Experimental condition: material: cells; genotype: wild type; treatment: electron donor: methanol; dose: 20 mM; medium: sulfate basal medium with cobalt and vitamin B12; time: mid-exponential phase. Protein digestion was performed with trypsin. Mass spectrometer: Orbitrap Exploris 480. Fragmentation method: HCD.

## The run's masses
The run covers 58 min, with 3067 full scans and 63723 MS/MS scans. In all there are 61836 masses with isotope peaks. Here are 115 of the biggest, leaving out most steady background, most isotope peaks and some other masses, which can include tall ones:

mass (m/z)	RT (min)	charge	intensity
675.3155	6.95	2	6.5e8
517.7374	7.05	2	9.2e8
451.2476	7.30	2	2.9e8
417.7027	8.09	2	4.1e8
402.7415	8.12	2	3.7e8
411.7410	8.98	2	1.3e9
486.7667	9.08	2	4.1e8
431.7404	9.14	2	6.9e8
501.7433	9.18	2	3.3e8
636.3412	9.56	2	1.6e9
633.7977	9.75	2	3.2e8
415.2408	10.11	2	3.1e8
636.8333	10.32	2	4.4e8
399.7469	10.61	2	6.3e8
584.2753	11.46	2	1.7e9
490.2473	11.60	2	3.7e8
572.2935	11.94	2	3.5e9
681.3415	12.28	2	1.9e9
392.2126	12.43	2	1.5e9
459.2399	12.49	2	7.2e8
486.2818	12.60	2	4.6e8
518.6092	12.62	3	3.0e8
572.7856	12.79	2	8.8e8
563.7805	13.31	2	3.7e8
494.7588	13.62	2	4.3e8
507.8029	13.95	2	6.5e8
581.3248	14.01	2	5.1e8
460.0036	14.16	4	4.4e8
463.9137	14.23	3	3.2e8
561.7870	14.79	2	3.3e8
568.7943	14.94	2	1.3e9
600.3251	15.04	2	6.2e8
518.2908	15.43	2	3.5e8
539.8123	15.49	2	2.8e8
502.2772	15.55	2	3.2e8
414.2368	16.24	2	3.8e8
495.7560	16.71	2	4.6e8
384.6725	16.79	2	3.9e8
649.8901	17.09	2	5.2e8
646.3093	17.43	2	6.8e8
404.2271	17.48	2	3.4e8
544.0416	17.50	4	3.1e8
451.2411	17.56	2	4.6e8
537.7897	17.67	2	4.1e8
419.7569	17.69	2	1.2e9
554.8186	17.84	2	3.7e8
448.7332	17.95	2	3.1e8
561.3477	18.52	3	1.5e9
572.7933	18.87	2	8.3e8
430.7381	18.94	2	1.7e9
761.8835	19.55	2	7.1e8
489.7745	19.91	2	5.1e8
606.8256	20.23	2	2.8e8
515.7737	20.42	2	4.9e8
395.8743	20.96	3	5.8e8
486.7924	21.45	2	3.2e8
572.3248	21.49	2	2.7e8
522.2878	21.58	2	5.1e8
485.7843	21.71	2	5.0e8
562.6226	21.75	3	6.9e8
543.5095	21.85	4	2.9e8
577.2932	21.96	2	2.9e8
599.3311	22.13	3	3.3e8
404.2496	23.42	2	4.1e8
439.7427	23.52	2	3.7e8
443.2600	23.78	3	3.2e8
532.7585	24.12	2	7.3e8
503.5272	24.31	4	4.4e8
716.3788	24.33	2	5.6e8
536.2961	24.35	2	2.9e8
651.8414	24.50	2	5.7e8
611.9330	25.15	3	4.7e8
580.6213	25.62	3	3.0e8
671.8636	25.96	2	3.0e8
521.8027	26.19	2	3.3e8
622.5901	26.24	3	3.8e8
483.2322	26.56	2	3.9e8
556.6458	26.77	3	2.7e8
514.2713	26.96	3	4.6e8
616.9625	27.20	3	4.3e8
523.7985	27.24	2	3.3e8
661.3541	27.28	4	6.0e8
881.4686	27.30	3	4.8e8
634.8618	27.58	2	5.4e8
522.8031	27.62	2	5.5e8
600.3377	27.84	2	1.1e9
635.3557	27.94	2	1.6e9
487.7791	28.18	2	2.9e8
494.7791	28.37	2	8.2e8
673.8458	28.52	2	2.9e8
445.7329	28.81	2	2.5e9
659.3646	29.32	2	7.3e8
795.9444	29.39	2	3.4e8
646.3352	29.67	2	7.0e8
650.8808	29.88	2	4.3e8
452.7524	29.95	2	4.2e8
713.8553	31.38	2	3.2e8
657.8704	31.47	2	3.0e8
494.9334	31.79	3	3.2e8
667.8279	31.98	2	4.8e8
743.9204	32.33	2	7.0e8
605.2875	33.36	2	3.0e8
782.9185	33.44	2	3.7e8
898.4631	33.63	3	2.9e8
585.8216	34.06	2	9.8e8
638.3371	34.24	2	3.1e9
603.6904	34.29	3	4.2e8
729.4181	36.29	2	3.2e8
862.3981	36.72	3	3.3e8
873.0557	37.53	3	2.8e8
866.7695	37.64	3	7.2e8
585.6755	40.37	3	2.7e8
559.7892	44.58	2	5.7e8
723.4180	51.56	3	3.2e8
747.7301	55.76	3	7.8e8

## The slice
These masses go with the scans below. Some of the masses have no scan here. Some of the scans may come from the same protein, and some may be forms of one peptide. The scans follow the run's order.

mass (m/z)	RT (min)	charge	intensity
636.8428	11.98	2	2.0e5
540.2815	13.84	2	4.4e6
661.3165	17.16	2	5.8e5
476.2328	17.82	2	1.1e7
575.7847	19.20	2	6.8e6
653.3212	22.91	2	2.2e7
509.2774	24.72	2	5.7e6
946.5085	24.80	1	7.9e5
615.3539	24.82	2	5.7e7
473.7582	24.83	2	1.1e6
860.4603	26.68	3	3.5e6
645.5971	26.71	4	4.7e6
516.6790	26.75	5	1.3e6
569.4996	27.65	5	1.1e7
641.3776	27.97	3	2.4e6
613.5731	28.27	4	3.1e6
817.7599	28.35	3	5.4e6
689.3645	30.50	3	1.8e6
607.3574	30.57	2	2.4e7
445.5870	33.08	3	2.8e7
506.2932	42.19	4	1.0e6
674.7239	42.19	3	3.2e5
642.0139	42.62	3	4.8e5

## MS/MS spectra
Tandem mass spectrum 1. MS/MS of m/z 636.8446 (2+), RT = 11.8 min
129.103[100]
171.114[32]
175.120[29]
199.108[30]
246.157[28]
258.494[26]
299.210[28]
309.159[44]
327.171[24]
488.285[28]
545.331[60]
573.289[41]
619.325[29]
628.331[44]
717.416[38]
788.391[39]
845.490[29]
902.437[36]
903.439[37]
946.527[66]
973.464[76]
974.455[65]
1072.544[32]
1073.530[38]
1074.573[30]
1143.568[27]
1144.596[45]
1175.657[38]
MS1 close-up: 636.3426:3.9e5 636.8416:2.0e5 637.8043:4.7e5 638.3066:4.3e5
Match: KAVANGQDIEAR as its M+1 isotope
Estimated probability: 0.90
Source protein: L-threonine dehydrogenase (C3Y92_00550, A0A4P6HFU0, Solidesulfovibrio carbinolicus)
Peak labels: 973.464 y9; 788.391 y7; 903.439 y8 isotope; 902.437 y8; 1072.544 y10; 175.120 y1; 488.285 y4; 246.157 y2; 299.210 b3; 1143.568 y11

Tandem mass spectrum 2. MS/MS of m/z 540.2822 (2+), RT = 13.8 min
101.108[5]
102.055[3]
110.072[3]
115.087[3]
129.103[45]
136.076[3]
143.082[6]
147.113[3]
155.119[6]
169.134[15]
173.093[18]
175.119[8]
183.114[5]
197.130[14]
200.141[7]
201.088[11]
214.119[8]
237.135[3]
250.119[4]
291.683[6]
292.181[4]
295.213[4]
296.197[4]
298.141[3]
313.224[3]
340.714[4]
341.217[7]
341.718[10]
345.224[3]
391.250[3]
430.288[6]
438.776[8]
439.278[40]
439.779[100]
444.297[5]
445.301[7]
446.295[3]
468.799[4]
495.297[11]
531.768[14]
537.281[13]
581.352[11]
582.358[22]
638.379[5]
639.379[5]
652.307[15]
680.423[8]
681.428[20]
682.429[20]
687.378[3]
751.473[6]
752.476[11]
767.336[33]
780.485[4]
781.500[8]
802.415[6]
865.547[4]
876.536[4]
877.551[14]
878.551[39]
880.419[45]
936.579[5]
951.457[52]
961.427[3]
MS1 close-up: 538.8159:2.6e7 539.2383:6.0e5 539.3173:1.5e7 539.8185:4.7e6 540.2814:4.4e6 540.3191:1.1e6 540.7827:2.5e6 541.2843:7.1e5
Match: KAIDDNFTR
Estimated probability: 0.99
Source protein: Aminotransferase (C3Y92_19775, A0A4P6HQE7, Solidesulfovibrio carbinolicus)
Peak labels: 951.457 y8; 880.419 y7; 767.336 y6; 652.307 y5; 531.768 prec-NH3 2+; 537.281 y4; 175.119 y1; 200.141 b2; 183.114 b2-NH3; 101.108 a1; 295.213 b3-H2O; 296.197 b3-NH3; 313.224 b3
Further peaks fit a co-eluting peptide: AEPVVHVVAR [z=2] - 201.088 b2; 298.141 b3; 345.224 y3; 444.297 y4; 581.352 y5; 680.423 y6

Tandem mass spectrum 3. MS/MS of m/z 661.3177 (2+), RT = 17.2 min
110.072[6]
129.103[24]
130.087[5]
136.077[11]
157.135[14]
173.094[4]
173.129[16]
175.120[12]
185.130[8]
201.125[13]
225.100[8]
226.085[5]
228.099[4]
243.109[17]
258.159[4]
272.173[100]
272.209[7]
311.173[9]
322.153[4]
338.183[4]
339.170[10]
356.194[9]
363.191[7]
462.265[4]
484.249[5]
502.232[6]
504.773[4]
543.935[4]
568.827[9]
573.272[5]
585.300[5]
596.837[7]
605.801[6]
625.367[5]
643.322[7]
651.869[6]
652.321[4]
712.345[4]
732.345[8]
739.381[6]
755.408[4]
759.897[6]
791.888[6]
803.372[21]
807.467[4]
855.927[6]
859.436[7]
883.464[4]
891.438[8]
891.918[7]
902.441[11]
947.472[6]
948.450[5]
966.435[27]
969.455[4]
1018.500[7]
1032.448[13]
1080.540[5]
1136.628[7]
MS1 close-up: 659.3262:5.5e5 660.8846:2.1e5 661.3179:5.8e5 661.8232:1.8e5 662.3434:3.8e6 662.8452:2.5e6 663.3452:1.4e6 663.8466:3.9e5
Match: QNIYAM(+15.99)TPDPR
Estimated probability: 0.99
Source protein: Pyruvate kinase (pyk, A0A4V0YR92, Solidesulfovibrio carbinolicus)
Peak labels: 272.173 y2; 966.435 y8; 803.372 y7; 243.109 b2; 1032.448 b9-H2O; 175.120 y1; 136.077 imm(Y); 902.441 y8-CH4SO; 339.170 b3-NH3; 356.194 b3; 225.100 b2-H2O; 732.345 y6; 502.232 b4-NH3; 585.300 y5; 484.249 y4; 573.272 b5-NH3; 226.085 b2-NH3; 338.183 b3-H2O

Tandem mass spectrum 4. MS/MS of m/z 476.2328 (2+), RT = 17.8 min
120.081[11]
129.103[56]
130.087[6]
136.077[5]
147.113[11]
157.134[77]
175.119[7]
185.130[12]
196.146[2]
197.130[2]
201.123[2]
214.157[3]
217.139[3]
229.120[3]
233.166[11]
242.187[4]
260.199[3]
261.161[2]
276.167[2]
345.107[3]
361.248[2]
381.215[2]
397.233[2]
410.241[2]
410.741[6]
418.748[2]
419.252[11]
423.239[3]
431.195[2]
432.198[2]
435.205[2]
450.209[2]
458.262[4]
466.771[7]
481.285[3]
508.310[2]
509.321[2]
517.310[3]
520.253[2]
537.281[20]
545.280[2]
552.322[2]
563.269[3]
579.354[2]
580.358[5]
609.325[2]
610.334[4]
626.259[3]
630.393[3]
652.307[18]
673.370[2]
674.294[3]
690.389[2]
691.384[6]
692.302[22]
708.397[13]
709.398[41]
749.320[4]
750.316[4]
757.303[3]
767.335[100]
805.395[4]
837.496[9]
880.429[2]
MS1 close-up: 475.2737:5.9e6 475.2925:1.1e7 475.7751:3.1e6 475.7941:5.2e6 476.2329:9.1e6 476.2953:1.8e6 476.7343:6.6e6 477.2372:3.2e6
Compared with scan 2, this peptide measures about 128.10 Da lighter. Recurring here: scan 2's y1, y4, y5, y6 and y7. Shifted by that mass: scan 2's b3 to 185.130 (b2 here).
Match: AIDDNFTR
Estimated probability: 0.99
Source protein: Aminotransferase (C3Y92_19775, A0A4P6HQE7, Solidesulfovibrio carbinolicus)
Peak labels: 767.335 y6; 157.134 a2; 537.281 y4; 652.307 y5; 185.130 b2; 120.081 imm(F); 175.119 y1; 750.316 y6-NH3; 749.320 y6-H2O; 423.239 y3; 229.120 internal-ID; 345.107 internal-DDN; 276.167 y2; 880.429 y7; 432.198 y7-NH3 2+; 520.253 y4-NH3; 201.123 internal-ID-CO

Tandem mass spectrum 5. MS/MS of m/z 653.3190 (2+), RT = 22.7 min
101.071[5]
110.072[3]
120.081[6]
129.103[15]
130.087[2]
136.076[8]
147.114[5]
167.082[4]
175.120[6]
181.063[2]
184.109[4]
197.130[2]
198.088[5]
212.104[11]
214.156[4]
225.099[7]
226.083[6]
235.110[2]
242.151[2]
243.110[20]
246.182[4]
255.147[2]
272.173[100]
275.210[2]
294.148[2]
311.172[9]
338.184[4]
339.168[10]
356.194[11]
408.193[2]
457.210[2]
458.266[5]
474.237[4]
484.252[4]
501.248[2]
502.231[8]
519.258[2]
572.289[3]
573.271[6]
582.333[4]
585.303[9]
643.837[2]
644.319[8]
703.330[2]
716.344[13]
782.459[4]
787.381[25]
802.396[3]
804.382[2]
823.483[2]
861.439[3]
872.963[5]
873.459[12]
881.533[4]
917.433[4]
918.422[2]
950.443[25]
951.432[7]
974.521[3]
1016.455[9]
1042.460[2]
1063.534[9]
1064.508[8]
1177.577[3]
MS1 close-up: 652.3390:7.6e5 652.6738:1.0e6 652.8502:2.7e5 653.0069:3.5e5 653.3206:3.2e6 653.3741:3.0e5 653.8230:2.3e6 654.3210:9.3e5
Relative to scan 3, this peptide measures about 16.00 Da lighter. Recurring here: that scan's b2, b3, y1, y2, y4 and y5. Moved by the same mass: that scan's y6 to 716.344, y7 to 787.381, y8 to 950.443.
Match: QNIYAMTPDPR
Estimated probability: 0.99
Source protein: Pyruvate kinase (pyk, A0A4V0YR92, Solidesulfovibrio carbinolicus)
Peak labels: 272.173 y2; 950.443 y8; 787.381 y7; 243.110 b2; 716.344 y6; 356.194 b3; 339.168 b3-NH3; 1016.455 b9-H2O; 585.303 y5; 1063.534 y9; 136.076 imm(Y); 644.319 prec-H2O 2+; 502.231 b4-NH3; 225.099 b2-H2O; 573.271 b5-NH3; 226.083 b2-NH3; 175.120 y1; 101.071 a1; 484.252 y4; 338.184 b3-H2O; 1177.577 y10; 572.289 b5-H2O; 255.147 y2-NH3; 501.248 b4-H2O; 804.382 b7-H2O; 703.330 b6-H2O; 235.110 internal-YA; 519.258 b4

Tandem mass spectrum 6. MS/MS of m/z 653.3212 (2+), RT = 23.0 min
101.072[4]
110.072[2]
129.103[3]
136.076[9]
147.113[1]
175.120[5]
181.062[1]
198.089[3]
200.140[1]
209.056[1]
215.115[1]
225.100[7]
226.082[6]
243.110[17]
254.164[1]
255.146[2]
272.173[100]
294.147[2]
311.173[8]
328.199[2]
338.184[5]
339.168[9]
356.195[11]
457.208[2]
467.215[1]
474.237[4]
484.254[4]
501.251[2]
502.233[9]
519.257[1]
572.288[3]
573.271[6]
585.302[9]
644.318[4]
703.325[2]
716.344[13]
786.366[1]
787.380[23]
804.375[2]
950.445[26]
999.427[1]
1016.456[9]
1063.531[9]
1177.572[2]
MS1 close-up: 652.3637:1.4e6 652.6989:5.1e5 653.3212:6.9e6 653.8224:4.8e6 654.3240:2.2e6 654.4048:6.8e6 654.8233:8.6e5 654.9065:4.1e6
Same precursor as scan 5 and at about the same time. Recurring here: scan 5's y2, y4, y5, y6, y7, y8, y9 and y10.
Match: QNIYAMTPDPR
Estimated probability: 0.99
Source protein: Pyruvate kinase (pyk, A0A4V0YR92, Solidesulfovibrio carbinolicus)
Peak labels: 272.173 y2; 950.445 y8; 787.380 y7; 243.110 b2; 716.344 y6; 356.195 b3; 1016.456 b9-H2O; 339.168 b3-NH3; 1063.531 y9; 502.233 b4-NH3; 585.302 y5; 136.076 imm(Y); 225.100 b2-H2O; 226.082 b2-NH3; 573.271 b5-NH3; 338.184 b3-H2O; 175.120 y1; 484.254 y4; 644.318 prec-H2O 2+; 101.072 a1; 572.288 b5-H2O; 501.251 b4-H2O; 255.146 y2-NH3; 804.375 b7-H2O; 703.325 b6-H2O; 328.199 a3; 1177.572 y10; 215.115 a2; 254.164 y2-H2O; 467.215 y8-NH3 2+; 519.257 b4

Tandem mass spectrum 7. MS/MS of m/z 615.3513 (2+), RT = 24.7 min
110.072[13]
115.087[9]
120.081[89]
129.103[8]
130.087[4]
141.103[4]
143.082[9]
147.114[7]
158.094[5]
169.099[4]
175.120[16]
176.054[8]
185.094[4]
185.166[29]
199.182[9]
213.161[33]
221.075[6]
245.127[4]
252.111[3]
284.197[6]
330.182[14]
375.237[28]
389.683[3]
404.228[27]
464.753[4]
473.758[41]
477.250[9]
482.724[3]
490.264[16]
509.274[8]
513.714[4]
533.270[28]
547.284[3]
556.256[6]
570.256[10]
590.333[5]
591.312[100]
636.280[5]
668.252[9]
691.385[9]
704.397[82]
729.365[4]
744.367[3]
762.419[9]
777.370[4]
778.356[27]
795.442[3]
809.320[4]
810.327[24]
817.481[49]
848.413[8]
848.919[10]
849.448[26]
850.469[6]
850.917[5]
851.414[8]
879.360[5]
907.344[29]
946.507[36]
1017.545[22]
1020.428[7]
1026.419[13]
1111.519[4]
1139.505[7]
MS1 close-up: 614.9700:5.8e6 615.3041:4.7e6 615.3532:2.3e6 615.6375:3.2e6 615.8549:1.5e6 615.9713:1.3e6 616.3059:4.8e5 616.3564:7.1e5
Match: LVAPSATLGMAAK
Estimated probability: 0.99
Source protein: Aminotransferase (C3Y92_19775, A0A4P6HQE7, Solidesulfovibrio carbinolicus)
Peak labels: 473.758 y10 2+; 946.507 y10; 213.161 b2; 185.166 a2; 849.448 y9; 1017.545 y11; 691.385 y7; 477.250 y5; 762.419 y8; 129.103 y1-H2O; 509.274 y11 2+; 147.114 y1; 284.197 b3; 590.333 y6; 130.087 y1-NH3; 464.753 y10-H2O 2+

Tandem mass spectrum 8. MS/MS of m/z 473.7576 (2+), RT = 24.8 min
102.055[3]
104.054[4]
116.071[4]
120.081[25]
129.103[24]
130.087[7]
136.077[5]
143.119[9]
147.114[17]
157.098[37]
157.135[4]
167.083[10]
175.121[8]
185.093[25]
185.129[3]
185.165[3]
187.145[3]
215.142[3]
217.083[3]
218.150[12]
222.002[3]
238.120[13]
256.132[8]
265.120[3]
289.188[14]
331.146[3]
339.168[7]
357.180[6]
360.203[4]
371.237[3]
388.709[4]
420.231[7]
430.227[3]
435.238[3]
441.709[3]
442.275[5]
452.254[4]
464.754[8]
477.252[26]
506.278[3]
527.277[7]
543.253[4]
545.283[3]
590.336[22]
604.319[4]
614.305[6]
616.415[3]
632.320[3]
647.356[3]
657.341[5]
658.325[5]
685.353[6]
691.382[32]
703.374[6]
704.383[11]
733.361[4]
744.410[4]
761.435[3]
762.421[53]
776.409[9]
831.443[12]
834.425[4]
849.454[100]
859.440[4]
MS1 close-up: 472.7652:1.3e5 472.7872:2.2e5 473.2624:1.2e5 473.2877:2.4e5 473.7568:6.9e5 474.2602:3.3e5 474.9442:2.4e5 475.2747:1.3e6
Against scan 7, this peptide measures about 283.19 Da lighter. The two peak together, so the shorter may have broken off the longer in the ion source. Recurring here: that scan's y1, y5, y6, y7, y8 and y9.
Match: PSATLGMAAK
Estimated probability: 0.99
Source protein: Aminotransferase (C3Y92_19775, A0A4P6HQE7, Solidesulfovibrio carbinolicus)
Peak labels: 849.454 y9; 762.421 y8; 157.098 a2; 691.382 y7; 477.252 y5; 185.093 b2; 129.103 y1-H2O; 590.336 y6; 147.114 y1; 289.188 y3; 238.120 b3-H2O; 218.150 y2; 831.443 y9-H2O; 167.083 b2-H2O; 256.132 b3; 464.754 prec-H2O 2+; 130.087 y1-NH3; 339.168 b4-H2O; 420.231 y4; 357.180 b4; 658.325 b7; 744.410 y8-H2O; 104.054 imm(M); 452.254 b5-H2O; 215.142 internal-TL; 331.146 internal-GMAA; 187.145 internal-TL-CO

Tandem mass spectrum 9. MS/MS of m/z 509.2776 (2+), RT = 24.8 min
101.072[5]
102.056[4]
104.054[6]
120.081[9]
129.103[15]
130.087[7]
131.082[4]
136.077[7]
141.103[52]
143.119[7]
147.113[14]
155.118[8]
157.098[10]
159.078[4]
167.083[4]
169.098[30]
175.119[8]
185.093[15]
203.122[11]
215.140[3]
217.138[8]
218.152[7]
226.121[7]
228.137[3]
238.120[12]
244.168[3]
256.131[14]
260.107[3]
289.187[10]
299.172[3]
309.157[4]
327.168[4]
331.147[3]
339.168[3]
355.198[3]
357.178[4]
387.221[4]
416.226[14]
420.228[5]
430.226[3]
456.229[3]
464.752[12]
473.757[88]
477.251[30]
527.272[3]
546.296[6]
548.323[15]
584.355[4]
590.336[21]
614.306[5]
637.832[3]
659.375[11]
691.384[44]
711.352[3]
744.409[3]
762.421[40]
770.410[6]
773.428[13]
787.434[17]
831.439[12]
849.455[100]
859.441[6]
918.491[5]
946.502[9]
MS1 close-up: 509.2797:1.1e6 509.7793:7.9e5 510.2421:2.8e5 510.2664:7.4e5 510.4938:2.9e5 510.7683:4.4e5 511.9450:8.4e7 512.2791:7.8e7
Against scan 8, this peptide measures about 71.04 Da heavier. The peaks in common include that scan's y2, y3, y4, y5, y6, y7, y8 and y9. Shifted by that mass: that scan's b2 to 256.131 (b3 here), b3 to 327.168 (b4 here).
Match: APSATLGMAAK
Estimated probability: 0.99
Source protein: Aminotransferase (C3Y92_19775, A0A4P6HQE7, Solidesulfovibrio carbinolicus)
Peak labels: 849.455 y9; 473.757 y10 2+; 141.103 a2; 691.384 y7; 762.421 y8; 477.251 y5; 169.098 b2; 590.336 y6; 129.103 y1-H2O; 185.093 internal-PS; 256.131 b3; 147.113 y1; 416.226 y9-H2O 2+; 238.120 b3-H2O; 464.752 y10-H2O 2+; 831.439 y9-H2O; 289.187 y3; 157.098 internal-PS-CO; 946.502 y10; 218.152 y2; 130.087 y1-NH3; 104.054 imm(M); 420.228 y4; 327.168 b4; 167.083 internal-PS-H2O; 357.178 internal-PSAT; 131.082 internal-SA-CO; 309.157 b4-H2O; 159.078 internal-SA; 299.172 a4; 228.137 a3; 744.409 y8-H2O; 711.352 b8-H2O; 215.140 internal-TL; 331.147 internal-GMAA; 260.107 internal-GMA

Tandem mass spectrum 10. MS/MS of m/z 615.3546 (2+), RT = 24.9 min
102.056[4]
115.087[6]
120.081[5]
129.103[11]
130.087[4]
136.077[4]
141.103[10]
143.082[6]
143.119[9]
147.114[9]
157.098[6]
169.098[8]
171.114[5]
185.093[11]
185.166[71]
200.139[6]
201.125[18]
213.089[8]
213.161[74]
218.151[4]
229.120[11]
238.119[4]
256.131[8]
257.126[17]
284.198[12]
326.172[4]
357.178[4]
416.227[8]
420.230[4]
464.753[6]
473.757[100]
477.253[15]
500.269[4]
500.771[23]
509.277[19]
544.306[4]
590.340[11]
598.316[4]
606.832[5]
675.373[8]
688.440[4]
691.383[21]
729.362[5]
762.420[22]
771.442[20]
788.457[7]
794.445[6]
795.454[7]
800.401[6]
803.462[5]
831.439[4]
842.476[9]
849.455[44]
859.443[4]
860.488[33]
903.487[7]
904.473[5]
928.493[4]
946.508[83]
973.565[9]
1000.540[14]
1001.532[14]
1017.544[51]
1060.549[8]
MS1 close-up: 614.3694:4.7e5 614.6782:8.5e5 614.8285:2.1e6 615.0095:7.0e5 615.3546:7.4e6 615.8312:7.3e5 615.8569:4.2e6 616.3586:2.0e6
The same precursor as scan 7 and at about the same time. The peaks in common include that scan's y6, y7, y8, y9, y10, y10 2+, y11 and y11 2+.
Match: LVAPSATLGMAAK
Estimated probability: 0.99
Source protein: Aminotransferase (C3Y92_19775, A0A4P6HQE7, Solidesulfovibrio carbinolicus)
Peak labels: 473.757 y10 2+; 946.508 y10; 213.161 b2; 185.166 a2; 1017.544 y11; 849.455 y9; 762.420 y8; 691.383 y7; 509.277 y11 2+; 201.125 y2-NH3; 477.253 y5; 284.198 b3; 185.093 internal-PS; 590.340 y6; 129.103 y1-H2O; 141.103 internal-AP-CO; 143.119 internal-VA-CO; 147.114 y1; 256.131 internal-APS; 416.227 y9-H2O 2+; 169.098 internal-AP; 464.753 y10-H2O 2+; 200.139 y2-H2O; 143.082 internal-AA; 115.087 internal-AA-CO; 157.098 internal-PS-CO; 171.114 internal-VA; 130.087 y1-NH3; 218.151 y2; 420.230 y4; 238.119 internal-APS-H2O; 831.439 y9-H2O; 500.269 y11-H2O 2+; 928.493 y10-H2O; 357.178 internal-PSAT
Further peaks fit a co-eluting peptide: VEPDLAEQLSK [z=2] - 229.120 b2; 326.172 b3; 675.373 y6; 788.457 y7; 903.487 y8; 1000.540 y9

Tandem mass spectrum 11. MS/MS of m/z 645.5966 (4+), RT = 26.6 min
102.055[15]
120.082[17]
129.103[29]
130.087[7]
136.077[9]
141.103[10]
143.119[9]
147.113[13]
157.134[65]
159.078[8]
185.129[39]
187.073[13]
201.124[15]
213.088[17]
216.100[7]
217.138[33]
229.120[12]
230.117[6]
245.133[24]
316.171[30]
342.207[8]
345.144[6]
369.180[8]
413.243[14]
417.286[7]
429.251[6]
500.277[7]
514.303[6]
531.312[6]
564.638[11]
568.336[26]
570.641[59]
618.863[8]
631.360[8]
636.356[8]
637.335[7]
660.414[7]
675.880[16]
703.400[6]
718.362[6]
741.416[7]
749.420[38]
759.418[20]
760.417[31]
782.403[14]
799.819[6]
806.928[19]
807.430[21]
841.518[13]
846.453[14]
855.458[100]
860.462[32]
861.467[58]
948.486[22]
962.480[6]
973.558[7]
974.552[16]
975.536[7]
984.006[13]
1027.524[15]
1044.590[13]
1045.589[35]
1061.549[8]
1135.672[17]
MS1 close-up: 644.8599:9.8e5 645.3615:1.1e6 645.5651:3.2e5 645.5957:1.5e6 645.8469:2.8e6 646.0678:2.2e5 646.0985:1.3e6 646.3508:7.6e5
Match: AILDLSAGEPDFNTPQHIKDAAKK
Estimated probability: 0.99
Source protein: Aminotransferase (C3Y92_19775, A0A4P6HQE7, Solidesulfovibrio carbinolicus)
Peak labels: 855.458 y15 2+; 157.134 a2; 570.641 y15 3+; 185.129 b2; 749.420 y13 2+; 129.103 y1-H2O; 568.336 y10 2+; 948.486 y17 2+; 807.430 y14 2+ isotope; 806.928 y14 2+; 213.088 internal-PD; 1135.672 y10; 120.082 imm(F); 675.880 y12 2+; 201.124 internal-LS; 102.055 imm(E); 1027.524 y19 2+; 846.453 y15-H2O 2+; 413.243 b4; 187.073 internal-GE; 147.113 y1; 984.006 y18 2+; 229.120 internal-LD; 618.863 y11 2+; 159.078 internal-SA; 342.207 internal-ILD; 417.286 y4; 216.100 internal-NT; 741.416 b8; 130.087 y1-NH3; 660.414 y6; 345.144 internal-SAGE; 514.303 y5-H2O
Further peaks fit a co-eluting peptide: MIAITGATGQLGR [z=2] - 245.133 b2; 316.171 b3; 631.360 y6; 759.418 y8; 860.462 y9; 1044.590 y11

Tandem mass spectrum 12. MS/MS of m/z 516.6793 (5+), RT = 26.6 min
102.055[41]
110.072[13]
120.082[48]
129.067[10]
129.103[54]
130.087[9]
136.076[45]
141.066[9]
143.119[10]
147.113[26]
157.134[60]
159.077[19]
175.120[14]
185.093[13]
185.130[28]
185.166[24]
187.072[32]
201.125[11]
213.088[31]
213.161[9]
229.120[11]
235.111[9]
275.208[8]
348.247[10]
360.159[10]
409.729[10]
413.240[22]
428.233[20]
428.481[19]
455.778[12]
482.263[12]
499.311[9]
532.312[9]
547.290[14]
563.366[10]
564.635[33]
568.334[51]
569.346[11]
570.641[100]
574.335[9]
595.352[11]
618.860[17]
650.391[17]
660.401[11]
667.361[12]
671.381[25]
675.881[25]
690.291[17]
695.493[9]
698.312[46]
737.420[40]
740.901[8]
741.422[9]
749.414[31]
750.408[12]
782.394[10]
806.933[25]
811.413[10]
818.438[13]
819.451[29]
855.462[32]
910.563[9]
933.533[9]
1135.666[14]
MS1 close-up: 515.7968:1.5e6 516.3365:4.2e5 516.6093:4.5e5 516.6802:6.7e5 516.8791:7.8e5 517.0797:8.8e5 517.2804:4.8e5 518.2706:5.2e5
Same neutral mass as scan 11, in a different charge state and at about the same time. Shared peaks include that scan's y10, y10 2+, y11 2+, y12 2+, y13 2+, y14 2+, y15 2+ and y15 3+.
Match: AILDLSAGEPDFNTPQHIKDAAKK
Estimated probability: 0.99
Source protein: Aminotransferase (C3Y92_19775, A0A4P6HQE7, Solidesulfovibrio carbinolicus)
Peak labels: 570.641 y15 3+; 157.134 a2; 129.103 y1-H2O; 568.334 y10 2+; 120.082 imm(F); 102.055 imm(E); 855.462 y15 2+; 187.072 internal-GE; 213.088 internal-PD; 749.414 y13 2+; 185.130 b2; 147.113 y1; 675.881 y12 2+; 806.933 y14 2+; 413.240 b4; 159.077 internal-SA; 618.860 y11 2+; 1135.666 y10; 110.072 imm(H); 185.093 internal-PD-CO; 667.361 y12-NH3 2+; 455.778 y8 2+; 660.401 y6; 229.120 internal-LD; 201.125 internal-LS; 595.352 b6-H2O; 129.067 internal-AG; 360.159 internal-PDF; 141.066 internal-SA-H2O; 130.087 y1-NH3; 910.563 y8; 532.312 y5; 741.422 b8; 740.901 y13-NH3 2+; 275.208 y2

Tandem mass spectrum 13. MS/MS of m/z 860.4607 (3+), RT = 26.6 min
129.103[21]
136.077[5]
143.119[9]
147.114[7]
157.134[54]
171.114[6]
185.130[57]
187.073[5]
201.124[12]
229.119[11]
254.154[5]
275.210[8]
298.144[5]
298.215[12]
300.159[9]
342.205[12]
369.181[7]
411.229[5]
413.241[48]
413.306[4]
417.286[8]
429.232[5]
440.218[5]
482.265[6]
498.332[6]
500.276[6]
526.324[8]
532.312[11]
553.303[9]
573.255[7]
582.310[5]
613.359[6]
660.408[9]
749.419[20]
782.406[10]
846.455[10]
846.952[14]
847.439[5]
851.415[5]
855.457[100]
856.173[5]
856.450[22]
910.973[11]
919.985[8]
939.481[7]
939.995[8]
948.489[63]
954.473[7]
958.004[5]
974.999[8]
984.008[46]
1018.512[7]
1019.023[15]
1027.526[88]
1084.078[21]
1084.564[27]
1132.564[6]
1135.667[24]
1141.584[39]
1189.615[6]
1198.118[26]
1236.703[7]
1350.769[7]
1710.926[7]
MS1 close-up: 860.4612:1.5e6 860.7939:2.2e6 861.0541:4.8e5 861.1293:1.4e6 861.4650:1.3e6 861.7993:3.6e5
Same neutral mass as scan 12, at another charge and at about the same time. Shared peaks include that scan's b4, y1, y2, y5, y6, y10, y13 2+ and y15 2+.
Match: AILDLSAGEPDFNTPQHIKDAAKK
Estimated probability: 0.99
Source protein: Aminotransferase (C3Y92_19775, A0A4P6HQE7, Solidesulfovibrio carbinolicus)
Peak labels: 855.457 y15 2+; 1027.526 y19 2+; 948.489 y17 2+; 185.130 b2; 157.134 a2; 413.241 b4; 984.008 y18 2+; 1141.584 y21 2+; 1198.118 y22 2+; 1135.667 y10; 129.103 y1-H2O; 1084.078 y20 2+; 749.419 y13 2+; 1019.023 y19-NH3 2+; 846.952 y15-NH3 2+; 201.124 internal-LS; 342.205 internal-ILD; 298.215 b3; 229.119 internal-LD; 910.973 y16-H2O 2+; 532.312 y5; 846.455 y15-H2O 2+; 660.408 y6; 417.286 y4; 919.985 y16 2+; 526.324 b5; 974.999 y18-H2O 2+; 275.210 y2; 1018.512 y19-H2O 2+; 1236.703 y11; 939.481 y17-H2O 2+; 1350.769 y12; 147.114 y1; 498.332 a5; 1132.564 y21-H2O 2+; 1189.615 y22-NH3 2+; 613.359 b6; 187.073 internal-GE

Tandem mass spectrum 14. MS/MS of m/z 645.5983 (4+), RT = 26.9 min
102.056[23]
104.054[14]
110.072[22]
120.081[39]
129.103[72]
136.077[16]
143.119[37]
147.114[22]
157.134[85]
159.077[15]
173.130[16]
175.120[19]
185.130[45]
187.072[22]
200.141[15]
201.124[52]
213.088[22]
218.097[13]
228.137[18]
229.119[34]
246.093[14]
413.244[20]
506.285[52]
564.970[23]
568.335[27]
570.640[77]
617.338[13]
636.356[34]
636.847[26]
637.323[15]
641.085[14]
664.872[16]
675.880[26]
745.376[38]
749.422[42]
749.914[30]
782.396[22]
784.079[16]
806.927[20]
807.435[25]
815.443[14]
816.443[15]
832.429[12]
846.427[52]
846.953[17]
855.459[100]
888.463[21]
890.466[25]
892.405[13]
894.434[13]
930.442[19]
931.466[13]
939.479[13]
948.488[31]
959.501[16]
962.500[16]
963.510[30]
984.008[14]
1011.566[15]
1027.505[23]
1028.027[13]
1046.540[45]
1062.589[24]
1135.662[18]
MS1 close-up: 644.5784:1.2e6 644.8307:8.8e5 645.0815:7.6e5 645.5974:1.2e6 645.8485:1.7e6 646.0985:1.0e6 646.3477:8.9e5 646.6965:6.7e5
Same neutral mass as scan 13, at another charge and at about the same time. Recurring here: scan 13's b2, b4, y1, y10, y13 2+, y15 2+, y17 2+ and y18 2+.
Match: AILDLSAGEPDFNTPQHIKDAAKK
Estimated probability: 0.99
Source protein: Aminotransferase (C3Y92_19775, A0A4P6HQE7, Solidesulfovibrio carbinolicus)
Peak labels: 855.459 y15 2+; 157.134 a2; 570.640 y15 3+; 129.103 y1-H2O; 201.124 internal-LS; 185.130 b2; 749.422 y13 2+; 120.081 imm(F); 745.376 b21 3+; 229.119 internal-LD; 948.488 y17 2+; 568.335 y10 2+; 675.880 y12 2+; 807.435 y14 2+ isotope; 102.056 imm(E); 187.072 internal-GE; 110.072 imm(H); 213.088 internal-PD; 147.114 y1; 806.927 y14 2+; 413.244 b4; 1135.662 y10; 846.953 y15-NH3 2+; 173.130 internal-LS-CO; 159.077 internal-SA; 200.141 internal-AK; 984.008 y18 2+; 641.085 prec-H2O 4+; 939.479 y17-H2O 2+

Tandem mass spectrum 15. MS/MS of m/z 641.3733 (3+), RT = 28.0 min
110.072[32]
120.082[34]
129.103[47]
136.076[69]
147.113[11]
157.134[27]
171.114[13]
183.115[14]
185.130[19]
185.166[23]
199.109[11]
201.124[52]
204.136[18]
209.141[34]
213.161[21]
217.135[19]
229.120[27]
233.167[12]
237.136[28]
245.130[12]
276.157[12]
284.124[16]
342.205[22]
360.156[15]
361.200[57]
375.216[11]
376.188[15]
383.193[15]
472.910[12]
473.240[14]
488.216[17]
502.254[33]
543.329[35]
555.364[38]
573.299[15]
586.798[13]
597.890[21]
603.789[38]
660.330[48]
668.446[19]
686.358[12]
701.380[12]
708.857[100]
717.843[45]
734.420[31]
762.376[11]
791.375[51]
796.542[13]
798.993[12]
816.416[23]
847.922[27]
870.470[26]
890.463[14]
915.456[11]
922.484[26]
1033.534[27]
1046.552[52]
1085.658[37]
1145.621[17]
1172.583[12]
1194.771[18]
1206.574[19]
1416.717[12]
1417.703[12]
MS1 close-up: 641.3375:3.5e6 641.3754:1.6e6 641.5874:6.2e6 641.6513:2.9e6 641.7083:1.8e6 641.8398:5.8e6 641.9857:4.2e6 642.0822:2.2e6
Match: PTQTQATPTSIKLPVALR
Estimated probability: 0.90
Source protein: CopG family transcriptional regulator (C3Y92_20490, A0A4V0YRF8, Solidesulfovibrio carbinolicus)
Peak labels: 555.364 y5; 597.890 y11 2+; 668.446 y6; 1194.771 y11; 171.114 a2; 796.542 y7; 199.109 b2
Further peaks fit a co-eluting peptide: LASLKGNGEYIPFDQIDKAPEEK [z=4] - 147.113 y1; 185.130 b2; 276.157 y2; 502.254 y4; 816.416 y7; 870.470 b9; 1033.534 b10; 1172.583 y10

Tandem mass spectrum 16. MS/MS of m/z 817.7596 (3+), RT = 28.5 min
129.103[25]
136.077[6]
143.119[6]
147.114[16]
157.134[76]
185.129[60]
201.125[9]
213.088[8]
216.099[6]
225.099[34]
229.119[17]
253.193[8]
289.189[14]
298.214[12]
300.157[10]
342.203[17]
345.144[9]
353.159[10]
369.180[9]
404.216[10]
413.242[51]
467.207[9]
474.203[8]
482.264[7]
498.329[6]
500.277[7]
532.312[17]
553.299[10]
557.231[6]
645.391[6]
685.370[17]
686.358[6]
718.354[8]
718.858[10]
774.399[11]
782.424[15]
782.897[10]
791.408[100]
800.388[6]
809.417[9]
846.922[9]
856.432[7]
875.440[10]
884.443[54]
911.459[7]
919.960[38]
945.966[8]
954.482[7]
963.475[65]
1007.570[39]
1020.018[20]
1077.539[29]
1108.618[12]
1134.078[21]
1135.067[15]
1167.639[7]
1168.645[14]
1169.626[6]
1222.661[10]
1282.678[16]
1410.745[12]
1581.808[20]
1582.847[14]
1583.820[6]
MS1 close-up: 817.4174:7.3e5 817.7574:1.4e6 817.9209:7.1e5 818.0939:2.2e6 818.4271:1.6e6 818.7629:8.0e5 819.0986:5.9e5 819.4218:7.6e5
Against scan 11, the neutral mass is about 128.10 Da lighter. Shared peaks include that scan's b2, b4 and y1. Shifted by that mass, divided by the ion's charge: that scan's y4 to 289.189 (y3 here), y6 to 532.312 (y5 here), y10 to 1007.570 (y9 here), y13 2+ to 685.370 (y12 2+ here), y15 2+ to 791.408 (y14 2+ here).
Match: AILDLSAGEPDFNTPQHIKDAAK
Estimated probability: 0.99
Source protein: Aminotransferase (C3Y92_19775, A0A4P6HQE7, Solidesulfovibrio carbinolicus)
Peak labels: 791.408 y14 2+; 157.134 a2; 963.475 y18 2+; 185.129 b2; 884.443 y16 2+; 413.242 b4; 1007.570 y9; 919.960 y17 2+; 1077.539 y20 2+; 129.103 y1-H2O; 1134.078 y21 2+; 1020.018 y19 2+; 1581.808 y14; 685.370 y12 2+; 342.203 internal-ILD; 532.312 y5; 229.119 internal-LD; 147.114 y1; 289.189 y3; 298.214 b3; 1108.618 y10; 404.216 y4; 782.897 y14-NH3 2+; 875.440 y16-H2O 2+; 1222.661 y11; 201.125 y2-NH3; 846.922 y15-H2O 2+; 345.144 internal-SAGE; 474.203 internal-PDFN; 213.088 internal-PD; 216.099 internal-NT; 645.391 y6

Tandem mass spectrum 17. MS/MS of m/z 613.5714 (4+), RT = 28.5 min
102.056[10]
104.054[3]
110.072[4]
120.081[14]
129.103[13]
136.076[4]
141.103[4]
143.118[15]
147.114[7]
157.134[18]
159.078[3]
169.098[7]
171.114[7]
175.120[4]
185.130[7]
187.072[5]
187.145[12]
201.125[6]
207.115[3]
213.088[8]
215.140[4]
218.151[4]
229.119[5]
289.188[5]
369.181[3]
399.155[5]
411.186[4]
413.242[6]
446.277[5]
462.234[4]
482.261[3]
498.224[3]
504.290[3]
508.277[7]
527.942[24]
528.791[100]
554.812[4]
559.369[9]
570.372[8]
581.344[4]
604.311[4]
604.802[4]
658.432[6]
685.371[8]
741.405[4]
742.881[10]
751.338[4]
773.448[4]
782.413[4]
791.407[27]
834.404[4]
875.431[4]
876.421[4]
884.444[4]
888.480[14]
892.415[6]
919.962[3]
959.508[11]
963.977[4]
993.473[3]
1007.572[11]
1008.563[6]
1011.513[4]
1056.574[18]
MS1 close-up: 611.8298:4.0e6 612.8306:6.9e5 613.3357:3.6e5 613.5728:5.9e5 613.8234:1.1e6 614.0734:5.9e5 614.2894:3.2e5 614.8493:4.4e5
The same neutral mass as scan 16, in a different charge state and at about the same time. Shared peaks include that scan's b4, y1, y3, y9, y12 2+, y14 2+, y16 2+ and y17 2+.
Match: AILDLSAGEPDFNTPQHIKDAAK
Estimated probability: 0.99
Source protein: Aminotransferase (C3Y92_19775, A0A4P6HQE7, Solidesulfovibrio carbinolicus)
Peak labels: 791.407 y14 2+; 527.942 y14 3+; 157.134 a2; 120.081 imm(F); 129.103 y1-H2O; 1007.572 y9; 742.881 y13 2+; 102.056 imm(E); 685.371 y12 2+; 185.130 b2; 147.114 y1; 201.125 y2-NH3; 413.242 b4; 399.155 internal-GEPD; 289.188 y3; 782.413 y14-H2O 2+; 554.812 y10 2+; 1011.513 y19-NH3 2+; 110.072 imm(H); 218.151 y2; 875.431 y16-H2O 2+; 884.444 y16 2+; 919.962 y17 2+; 504.290 y9 2+

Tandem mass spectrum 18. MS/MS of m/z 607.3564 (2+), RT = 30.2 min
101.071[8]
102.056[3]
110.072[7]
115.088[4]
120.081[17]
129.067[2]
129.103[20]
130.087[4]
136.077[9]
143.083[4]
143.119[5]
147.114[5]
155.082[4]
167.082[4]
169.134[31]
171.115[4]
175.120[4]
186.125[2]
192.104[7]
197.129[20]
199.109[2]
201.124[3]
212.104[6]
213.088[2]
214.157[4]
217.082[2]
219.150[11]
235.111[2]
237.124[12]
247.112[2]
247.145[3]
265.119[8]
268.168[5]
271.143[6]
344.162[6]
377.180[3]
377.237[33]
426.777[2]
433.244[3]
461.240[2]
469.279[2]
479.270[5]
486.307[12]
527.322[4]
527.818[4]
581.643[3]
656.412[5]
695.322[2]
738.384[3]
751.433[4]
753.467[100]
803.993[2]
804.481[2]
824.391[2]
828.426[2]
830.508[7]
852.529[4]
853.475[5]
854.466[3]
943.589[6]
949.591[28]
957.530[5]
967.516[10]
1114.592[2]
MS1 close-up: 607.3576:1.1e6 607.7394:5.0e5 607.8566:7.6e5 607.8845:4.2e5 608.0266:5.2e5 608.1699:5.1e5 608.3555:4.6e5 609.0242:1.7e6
Match: YTPVPGIPTLR
Estimated probability: 0.99
Source protein: Aminotransferase (C3Y92_19775, A0A4P6HQE7, Solidesulfovibrio carbinolicus)
Peak labels: 753.467 y7; 377.237 y7 2+; 169.134 internal-PV-CO; 949.591 y9; 197.129 internal-PV; 237.124 a2; 486.307 y4; 136.077 imm(Y); 265.119 b2; 344.162 b3-H2O; 143.119 internal-GI-CO; 656.412 y6; 268.168 internal-PGI; 175.120 y1; 155.082 internal-PG; 852.529 y8; 171.115 internal-GI; 433.244 a4; 247.112 b2-H2O; 199.109 internal-TP; 426.777 y8 2+; 461.240 b4; 469.279 y4-NH3

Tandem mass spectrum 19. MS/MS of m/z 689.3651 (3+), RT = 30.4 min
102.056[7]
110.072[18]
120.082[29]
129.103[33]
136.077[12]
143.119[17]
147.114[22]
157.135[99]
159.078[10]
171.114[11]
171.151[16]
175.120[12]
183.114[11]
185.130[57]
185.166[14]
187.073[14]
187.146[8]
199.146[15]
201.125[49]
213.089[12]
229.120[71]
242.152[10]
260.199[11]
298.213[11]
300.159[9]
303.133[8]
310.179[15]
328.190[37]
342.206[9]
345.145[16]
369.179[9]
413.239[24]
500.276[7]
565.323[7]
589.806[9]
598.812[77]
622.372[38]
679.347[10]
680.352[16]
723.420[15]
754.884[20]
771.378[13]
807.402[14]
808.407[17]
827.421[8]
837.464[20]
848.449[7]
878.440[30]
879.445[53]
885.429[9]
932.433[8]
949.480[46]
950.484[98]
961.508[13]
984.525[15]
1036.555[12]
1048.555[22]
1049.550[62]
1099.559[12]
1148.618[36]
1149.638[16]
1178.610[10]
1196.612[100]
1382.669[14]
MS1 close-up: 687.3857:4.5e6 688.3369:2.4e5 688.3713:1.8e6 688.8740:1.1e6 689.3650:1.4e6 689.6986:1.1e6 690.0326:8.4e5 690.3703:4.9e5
Relative to scan 17, this peptide measures about 385.18 Da lighter. Recurring here: scan 17's b2, b4 and y1. Moved by the same mass, divided by the ion's charge: scan 17's y14 2+ to 598.812 (y10 2+ here).
Match: AILDLSAGEPDFNTPQHIK
Estimated probability: 0.99
Source protein: Aminotransferase (C3Y92_19775, A0A4P6HQE7, Solidesulfovibrio carbinolicus)
Peak labels: 1196.612 y10; 157.135 a2; 598.812 y10 2+; 185.130 b2; 201.125 internal-LS; 622.372 y5; 129.103 y1-H2O; 120.082 imm(F); 413.239 b4; 147.114 y1; 837.464 y7; 110.072 imm(H); 345.145 internal-SAGE; 984.525 y8; 723.420 y6; 1382.669 y12; 187.073 internal-GE; 213.089 internal-PD; 1099.559 y9; 183.114 internal-LS-H2O; 260.199 y2; 298.213 b3; 159.078 internal-SA; 1178.610 y10-H2O; 589.806 y10-H2O 2+; 342.206 internal-ILD; 827.421 y15 2+; 102.056 imm(E)
Further peaks fit a co-eluting peptide: EVVVAAQDELFR [z=2] - 175.120 y1; 229.120 b2; 328.190 b3; 679.347 y5; 807.402 y6; 878.440 y7; 949.480 y8; 1048.555 y9

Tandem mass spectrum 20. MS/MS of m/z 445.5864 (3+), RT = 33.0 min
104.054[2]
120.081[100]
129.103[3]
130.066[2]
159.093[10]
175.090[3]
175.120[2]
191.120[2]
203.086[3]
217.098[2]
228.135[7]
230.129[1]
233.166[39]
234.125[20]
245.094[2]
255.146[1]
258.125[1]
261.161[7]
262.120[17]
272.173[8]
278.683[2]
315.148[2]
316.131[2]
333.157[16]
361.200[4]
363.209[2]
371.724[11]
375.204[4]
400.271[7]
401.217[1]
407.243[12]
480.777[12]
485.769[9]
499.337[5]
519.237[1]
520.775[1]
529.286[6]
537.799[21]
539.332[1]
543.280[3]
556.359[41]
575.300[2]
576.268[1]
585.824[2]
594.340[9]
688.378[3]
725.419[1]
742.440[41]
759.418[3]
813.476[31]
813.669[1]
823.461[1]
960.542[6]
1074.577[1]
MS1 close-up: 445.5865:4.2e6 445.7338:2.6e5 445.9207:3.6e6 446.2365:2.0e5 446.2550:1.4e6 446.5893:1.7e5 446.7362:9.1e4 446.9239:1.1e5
Match: FLNFAWGVKPR
Estimated probability: 0.99
Source protein: Pyruvate kinase (pyk, A0A4V0YR92, Solidesulfovibrio carbinolicus)
Peak labels: 120.081 imm(F); 742.440 y6; 556.359 y5; 233.166 a2; 813.476 y7; 537.799 y9 2+; 234.125 internal-NF-CO; 262.120 internal-NF; 333.157 internal-NFA; 480.777 y8 2+; 407.243 y7 2+; 371.724 y6 2+; 159.093 imm(W); 594.340 y10 2+; 272.173 y2; 400.271 y3; 228.135 internal-LN; 261.161 b2; 960.542 y8; 529.286 y9-NH3 2+; 499.337 y4; 375.204 b3; 363.209 y6-NH3 2+; 575.300 b5-H2O; 315.148 internal-AWG; 278.683 y5 2+; 175.120 y1; 585.824 y10-NH3 2+; 725.419 y6-NH3; 258.125 internal-AW; 519.237 internal-NFAW; 539.332 y5-NH3; 255.146 y2-NH3; 230.129 internal-AW-CO

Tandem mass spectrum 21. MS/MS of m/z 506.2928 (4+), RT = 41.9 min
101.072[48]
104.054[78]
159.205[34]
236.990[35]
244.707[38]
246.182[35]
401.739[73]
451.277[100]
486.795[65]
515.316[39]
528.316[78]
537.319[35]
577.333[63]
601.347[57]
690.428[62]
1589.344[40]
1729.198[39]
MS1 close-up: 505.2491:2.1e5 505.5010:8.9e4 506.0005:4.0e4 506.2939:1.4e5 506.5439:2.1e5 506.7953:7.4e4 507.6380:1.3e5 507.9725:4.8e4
Match: HAQRPVIVATQMLLSMVK
Estimated probability: 0.90
Source protein: Pyruvate kinase (pyk, A0A4V0YR92, Solidesulfovibrio carbinolicus)
Peak labels: 451.277 b8 2+; 528.316 b10-H2O 2+; 104.054 imm(M); 401.739 b7 2+; 486.795 b9 2+; 577.333 y5; 690.428 y6; 601.347 b11 2+; 101.072 imm(Q); 246.182 y2; 537.319 b10 2+

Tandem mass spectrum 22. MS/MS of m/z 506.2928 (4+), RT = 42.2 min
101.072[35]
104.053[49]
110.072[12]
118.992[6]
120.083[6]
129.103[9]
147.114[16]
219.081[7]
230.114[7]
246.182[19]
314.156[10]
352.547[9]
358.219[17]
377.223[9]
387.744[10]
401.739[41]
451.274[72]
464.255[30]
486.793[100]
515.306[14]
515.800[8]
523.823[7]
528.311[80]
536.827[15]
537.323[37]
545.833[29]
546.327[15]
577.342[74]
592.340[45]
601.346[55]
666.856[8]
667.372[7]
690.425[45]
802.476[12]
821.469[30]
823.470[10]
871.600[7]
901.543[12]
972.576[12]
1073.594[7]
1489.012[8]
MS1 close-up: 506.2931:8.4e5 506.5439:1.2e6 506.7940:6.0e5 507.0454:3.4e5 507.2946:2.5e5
Same precursor as scan 21 and at about the same time. Recurring here: that scan's b7 2+, b8 2+, b9 2+, b10 2+, b11 2+, y2, y5 and y6.
Match: HAQRPVIVATQMLLSMVK
Estimated probability: 0.99
Source protein: Pyruvate kinase (pyk, A0A4V0YR92, Solidesulfovibrio carbinolicus)
Peak labels: 486.793 b9 2+; 528.311 b10-H2O 2+; 577.342 y5; 451.274 b8 2+; 601.346 b11 2+; 104.053 imm(M); 690.425 y6; 592.340 b11-H2O 2+; 401.739 b7 2+; 537.323 b10 2+; 101.072 imm(Q); 821.469 y7; 464.255 y4; 246.182 y2; 358.219 internal-MLL; 147.114 y1; 802.476 b7; 110.072 imm(H); 901.543 b8; 972.576 b9; 823.470 b15 2+; 377.223 y3; 129.103 y1-H2O; 219.081 internal-SM; 230.114 internal-TQ

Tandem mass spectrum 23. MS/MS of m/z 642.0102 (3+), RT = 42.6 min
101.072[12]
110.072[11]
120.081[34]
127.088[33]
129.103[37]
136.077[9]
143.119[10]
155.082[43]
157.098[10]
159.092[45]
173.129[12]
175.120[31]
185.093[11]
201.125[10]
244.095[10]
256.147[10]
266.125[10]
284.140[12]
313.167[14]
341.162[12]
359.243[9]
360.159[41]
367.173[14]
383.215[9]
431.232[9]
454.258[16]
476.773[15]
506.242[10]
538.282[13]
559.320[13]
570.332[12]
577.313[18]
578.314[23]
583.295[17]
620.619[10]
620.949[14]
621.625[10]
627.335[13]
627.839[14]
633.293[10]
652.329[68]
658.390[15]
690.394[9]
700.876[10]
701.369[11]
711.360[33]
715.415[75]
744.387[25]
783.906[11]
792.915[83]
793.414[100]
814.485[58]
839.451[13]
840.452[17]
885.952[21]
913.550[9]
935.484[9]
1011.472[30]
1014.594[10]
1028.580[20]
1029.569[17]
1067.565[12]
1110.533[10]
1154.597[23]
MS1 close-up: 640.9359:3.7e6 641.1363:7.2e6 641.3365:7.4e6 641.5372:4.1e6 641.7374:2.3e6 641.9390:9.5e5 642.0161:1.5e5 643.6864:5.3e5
Match: HAVMVNPFDVVGVAEAIR
Estimated probability: 0.99
Source protein: Trehalose-6-phosphate synthase (C3Y92_02535, A0A4P6HGH9, Solidesulfovibrio carbinolicus)
Peak labels: 715.415 y7; 652.329 b6; 814.485 y8; 360.159 internal-PFD; 120.081 imm(F); 175.120 y1; 1011.472 b9; 1028.580 y10; 658.390 y6; 627.839 y12-H2O 2+; 559.320 y5; 538.282 b5; 110.072 imm(H); 1110.533 b10; 506.242 b9 2+; 913.550 y9; 359.243 y3
Further peaks fit a co-eluting peptide: HQTPLLDQLETGPWPSFVSDIKQEAAHR [z=5] - 266.125 b2; 367.173 b3; 383.215 y3; 454.258 y4; 577.313 b5; 583.295 y5; 690.394 b6; 711.360 y6; 839.451 y7; 1067.565 y9; 1154.597 y10

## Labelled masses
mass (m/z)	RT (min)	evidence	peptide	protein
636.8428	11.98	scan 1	KAVANGQDIEAR as its M+1 isotope	L-threonine dehydrogenase (A0A4P6HFU0)
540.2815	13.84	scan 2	KAIDDNFTR	Aminotransferase (A0A4P6HQE7)
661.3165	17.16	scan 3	QNIYAM(+15.99)TPDPR	pyk
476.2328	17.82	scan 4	AIDDNFTR	Aminotransferase (A0A4P6HQE7)
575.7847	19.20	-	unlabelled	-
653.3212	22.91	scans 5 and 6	QNIYAMTPDPR	pyk
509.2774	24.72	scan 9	APSATLGMAAK	Aminotransferase (A0A4P6HQE7)
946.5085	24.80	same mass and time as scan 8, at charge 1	PSATLGMAAK	Aminotransferase (A0A4P6HQE7)
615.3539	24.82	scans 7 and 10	LVAPSATLGMAAK	Aminotransferase (A0A4P6HQE7)
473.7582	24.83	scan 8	PSATLGMAAK	Aminotransferase (A0A4P6HQE7)
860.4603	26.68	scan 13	AILDLSAGEPDFNTPQHIKDAAKK	Aminotransferase (A0A4P6HQE7)
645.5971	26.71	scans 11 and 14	AILDLSAGEPDFNTPQHIKDAAKK	Aminotransferase (A0A4P6HQE7)
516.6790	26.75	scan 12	AILDLSAGEPDFNTPQHIKDAAKK	Aminotransferase (A0A4P6HQE7)
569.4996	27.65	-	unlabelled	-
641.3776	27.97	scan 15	PTQTQATPTSIKLPVALR	CopG family transcriptional regulator (A0A4V0YRF8)
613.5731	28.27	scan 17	AILDLSAGEPDFNTPQHIKDAAK	Aminotransferase (A0A4P6HQE7)
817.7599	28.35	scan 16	AILDLSAGEPDFNTPQHIKDAAK	Aminotransferase (A0A4P6HQE7)
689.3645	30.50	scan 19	AILDLSAGEPDFNTPQHIK	Aminotransferase (A0A4P6HQE7)
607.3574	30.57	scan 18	YTPVPGIPTLR	Aminotransferase (A0A4P6HQE7)
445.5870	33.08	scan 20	FLNFAWGVKPR	pyk
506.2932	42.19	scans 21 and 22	HAQRPVIVATQMLLSMVK	pyk
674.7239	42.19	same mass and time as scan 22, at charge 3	HAQRPVIVATQMLLSMVK	pyk
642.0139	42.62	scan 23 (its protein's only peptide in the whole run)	HAVMVNPFDVVGVAEAIR	Trehalose-6-phosphate synthase (A0A4P6HGH9) (rests on one peptide)

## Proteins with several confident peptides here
- Scans 2, 4, 7, 8, 9, 10, 11, 12, 13, 14, 16, 17, 18 and 19: 9 peptides of Aminotransferase (C3Y92_19775, A0A4P6HQE7, Solidesulfovibrio carbinolicus). These scans cover residues 9-21 and 31-73 of its 392 residues.
- Scans 3, 5, 6, 20, 21 and 22: 3 peptides of Pyruvate kinase (pyk, A0A4V0YR92, Solidesulfovibrio carbinolicus). These scans cover residues 272-289, 398-408 and 412-422 of its 475 residues.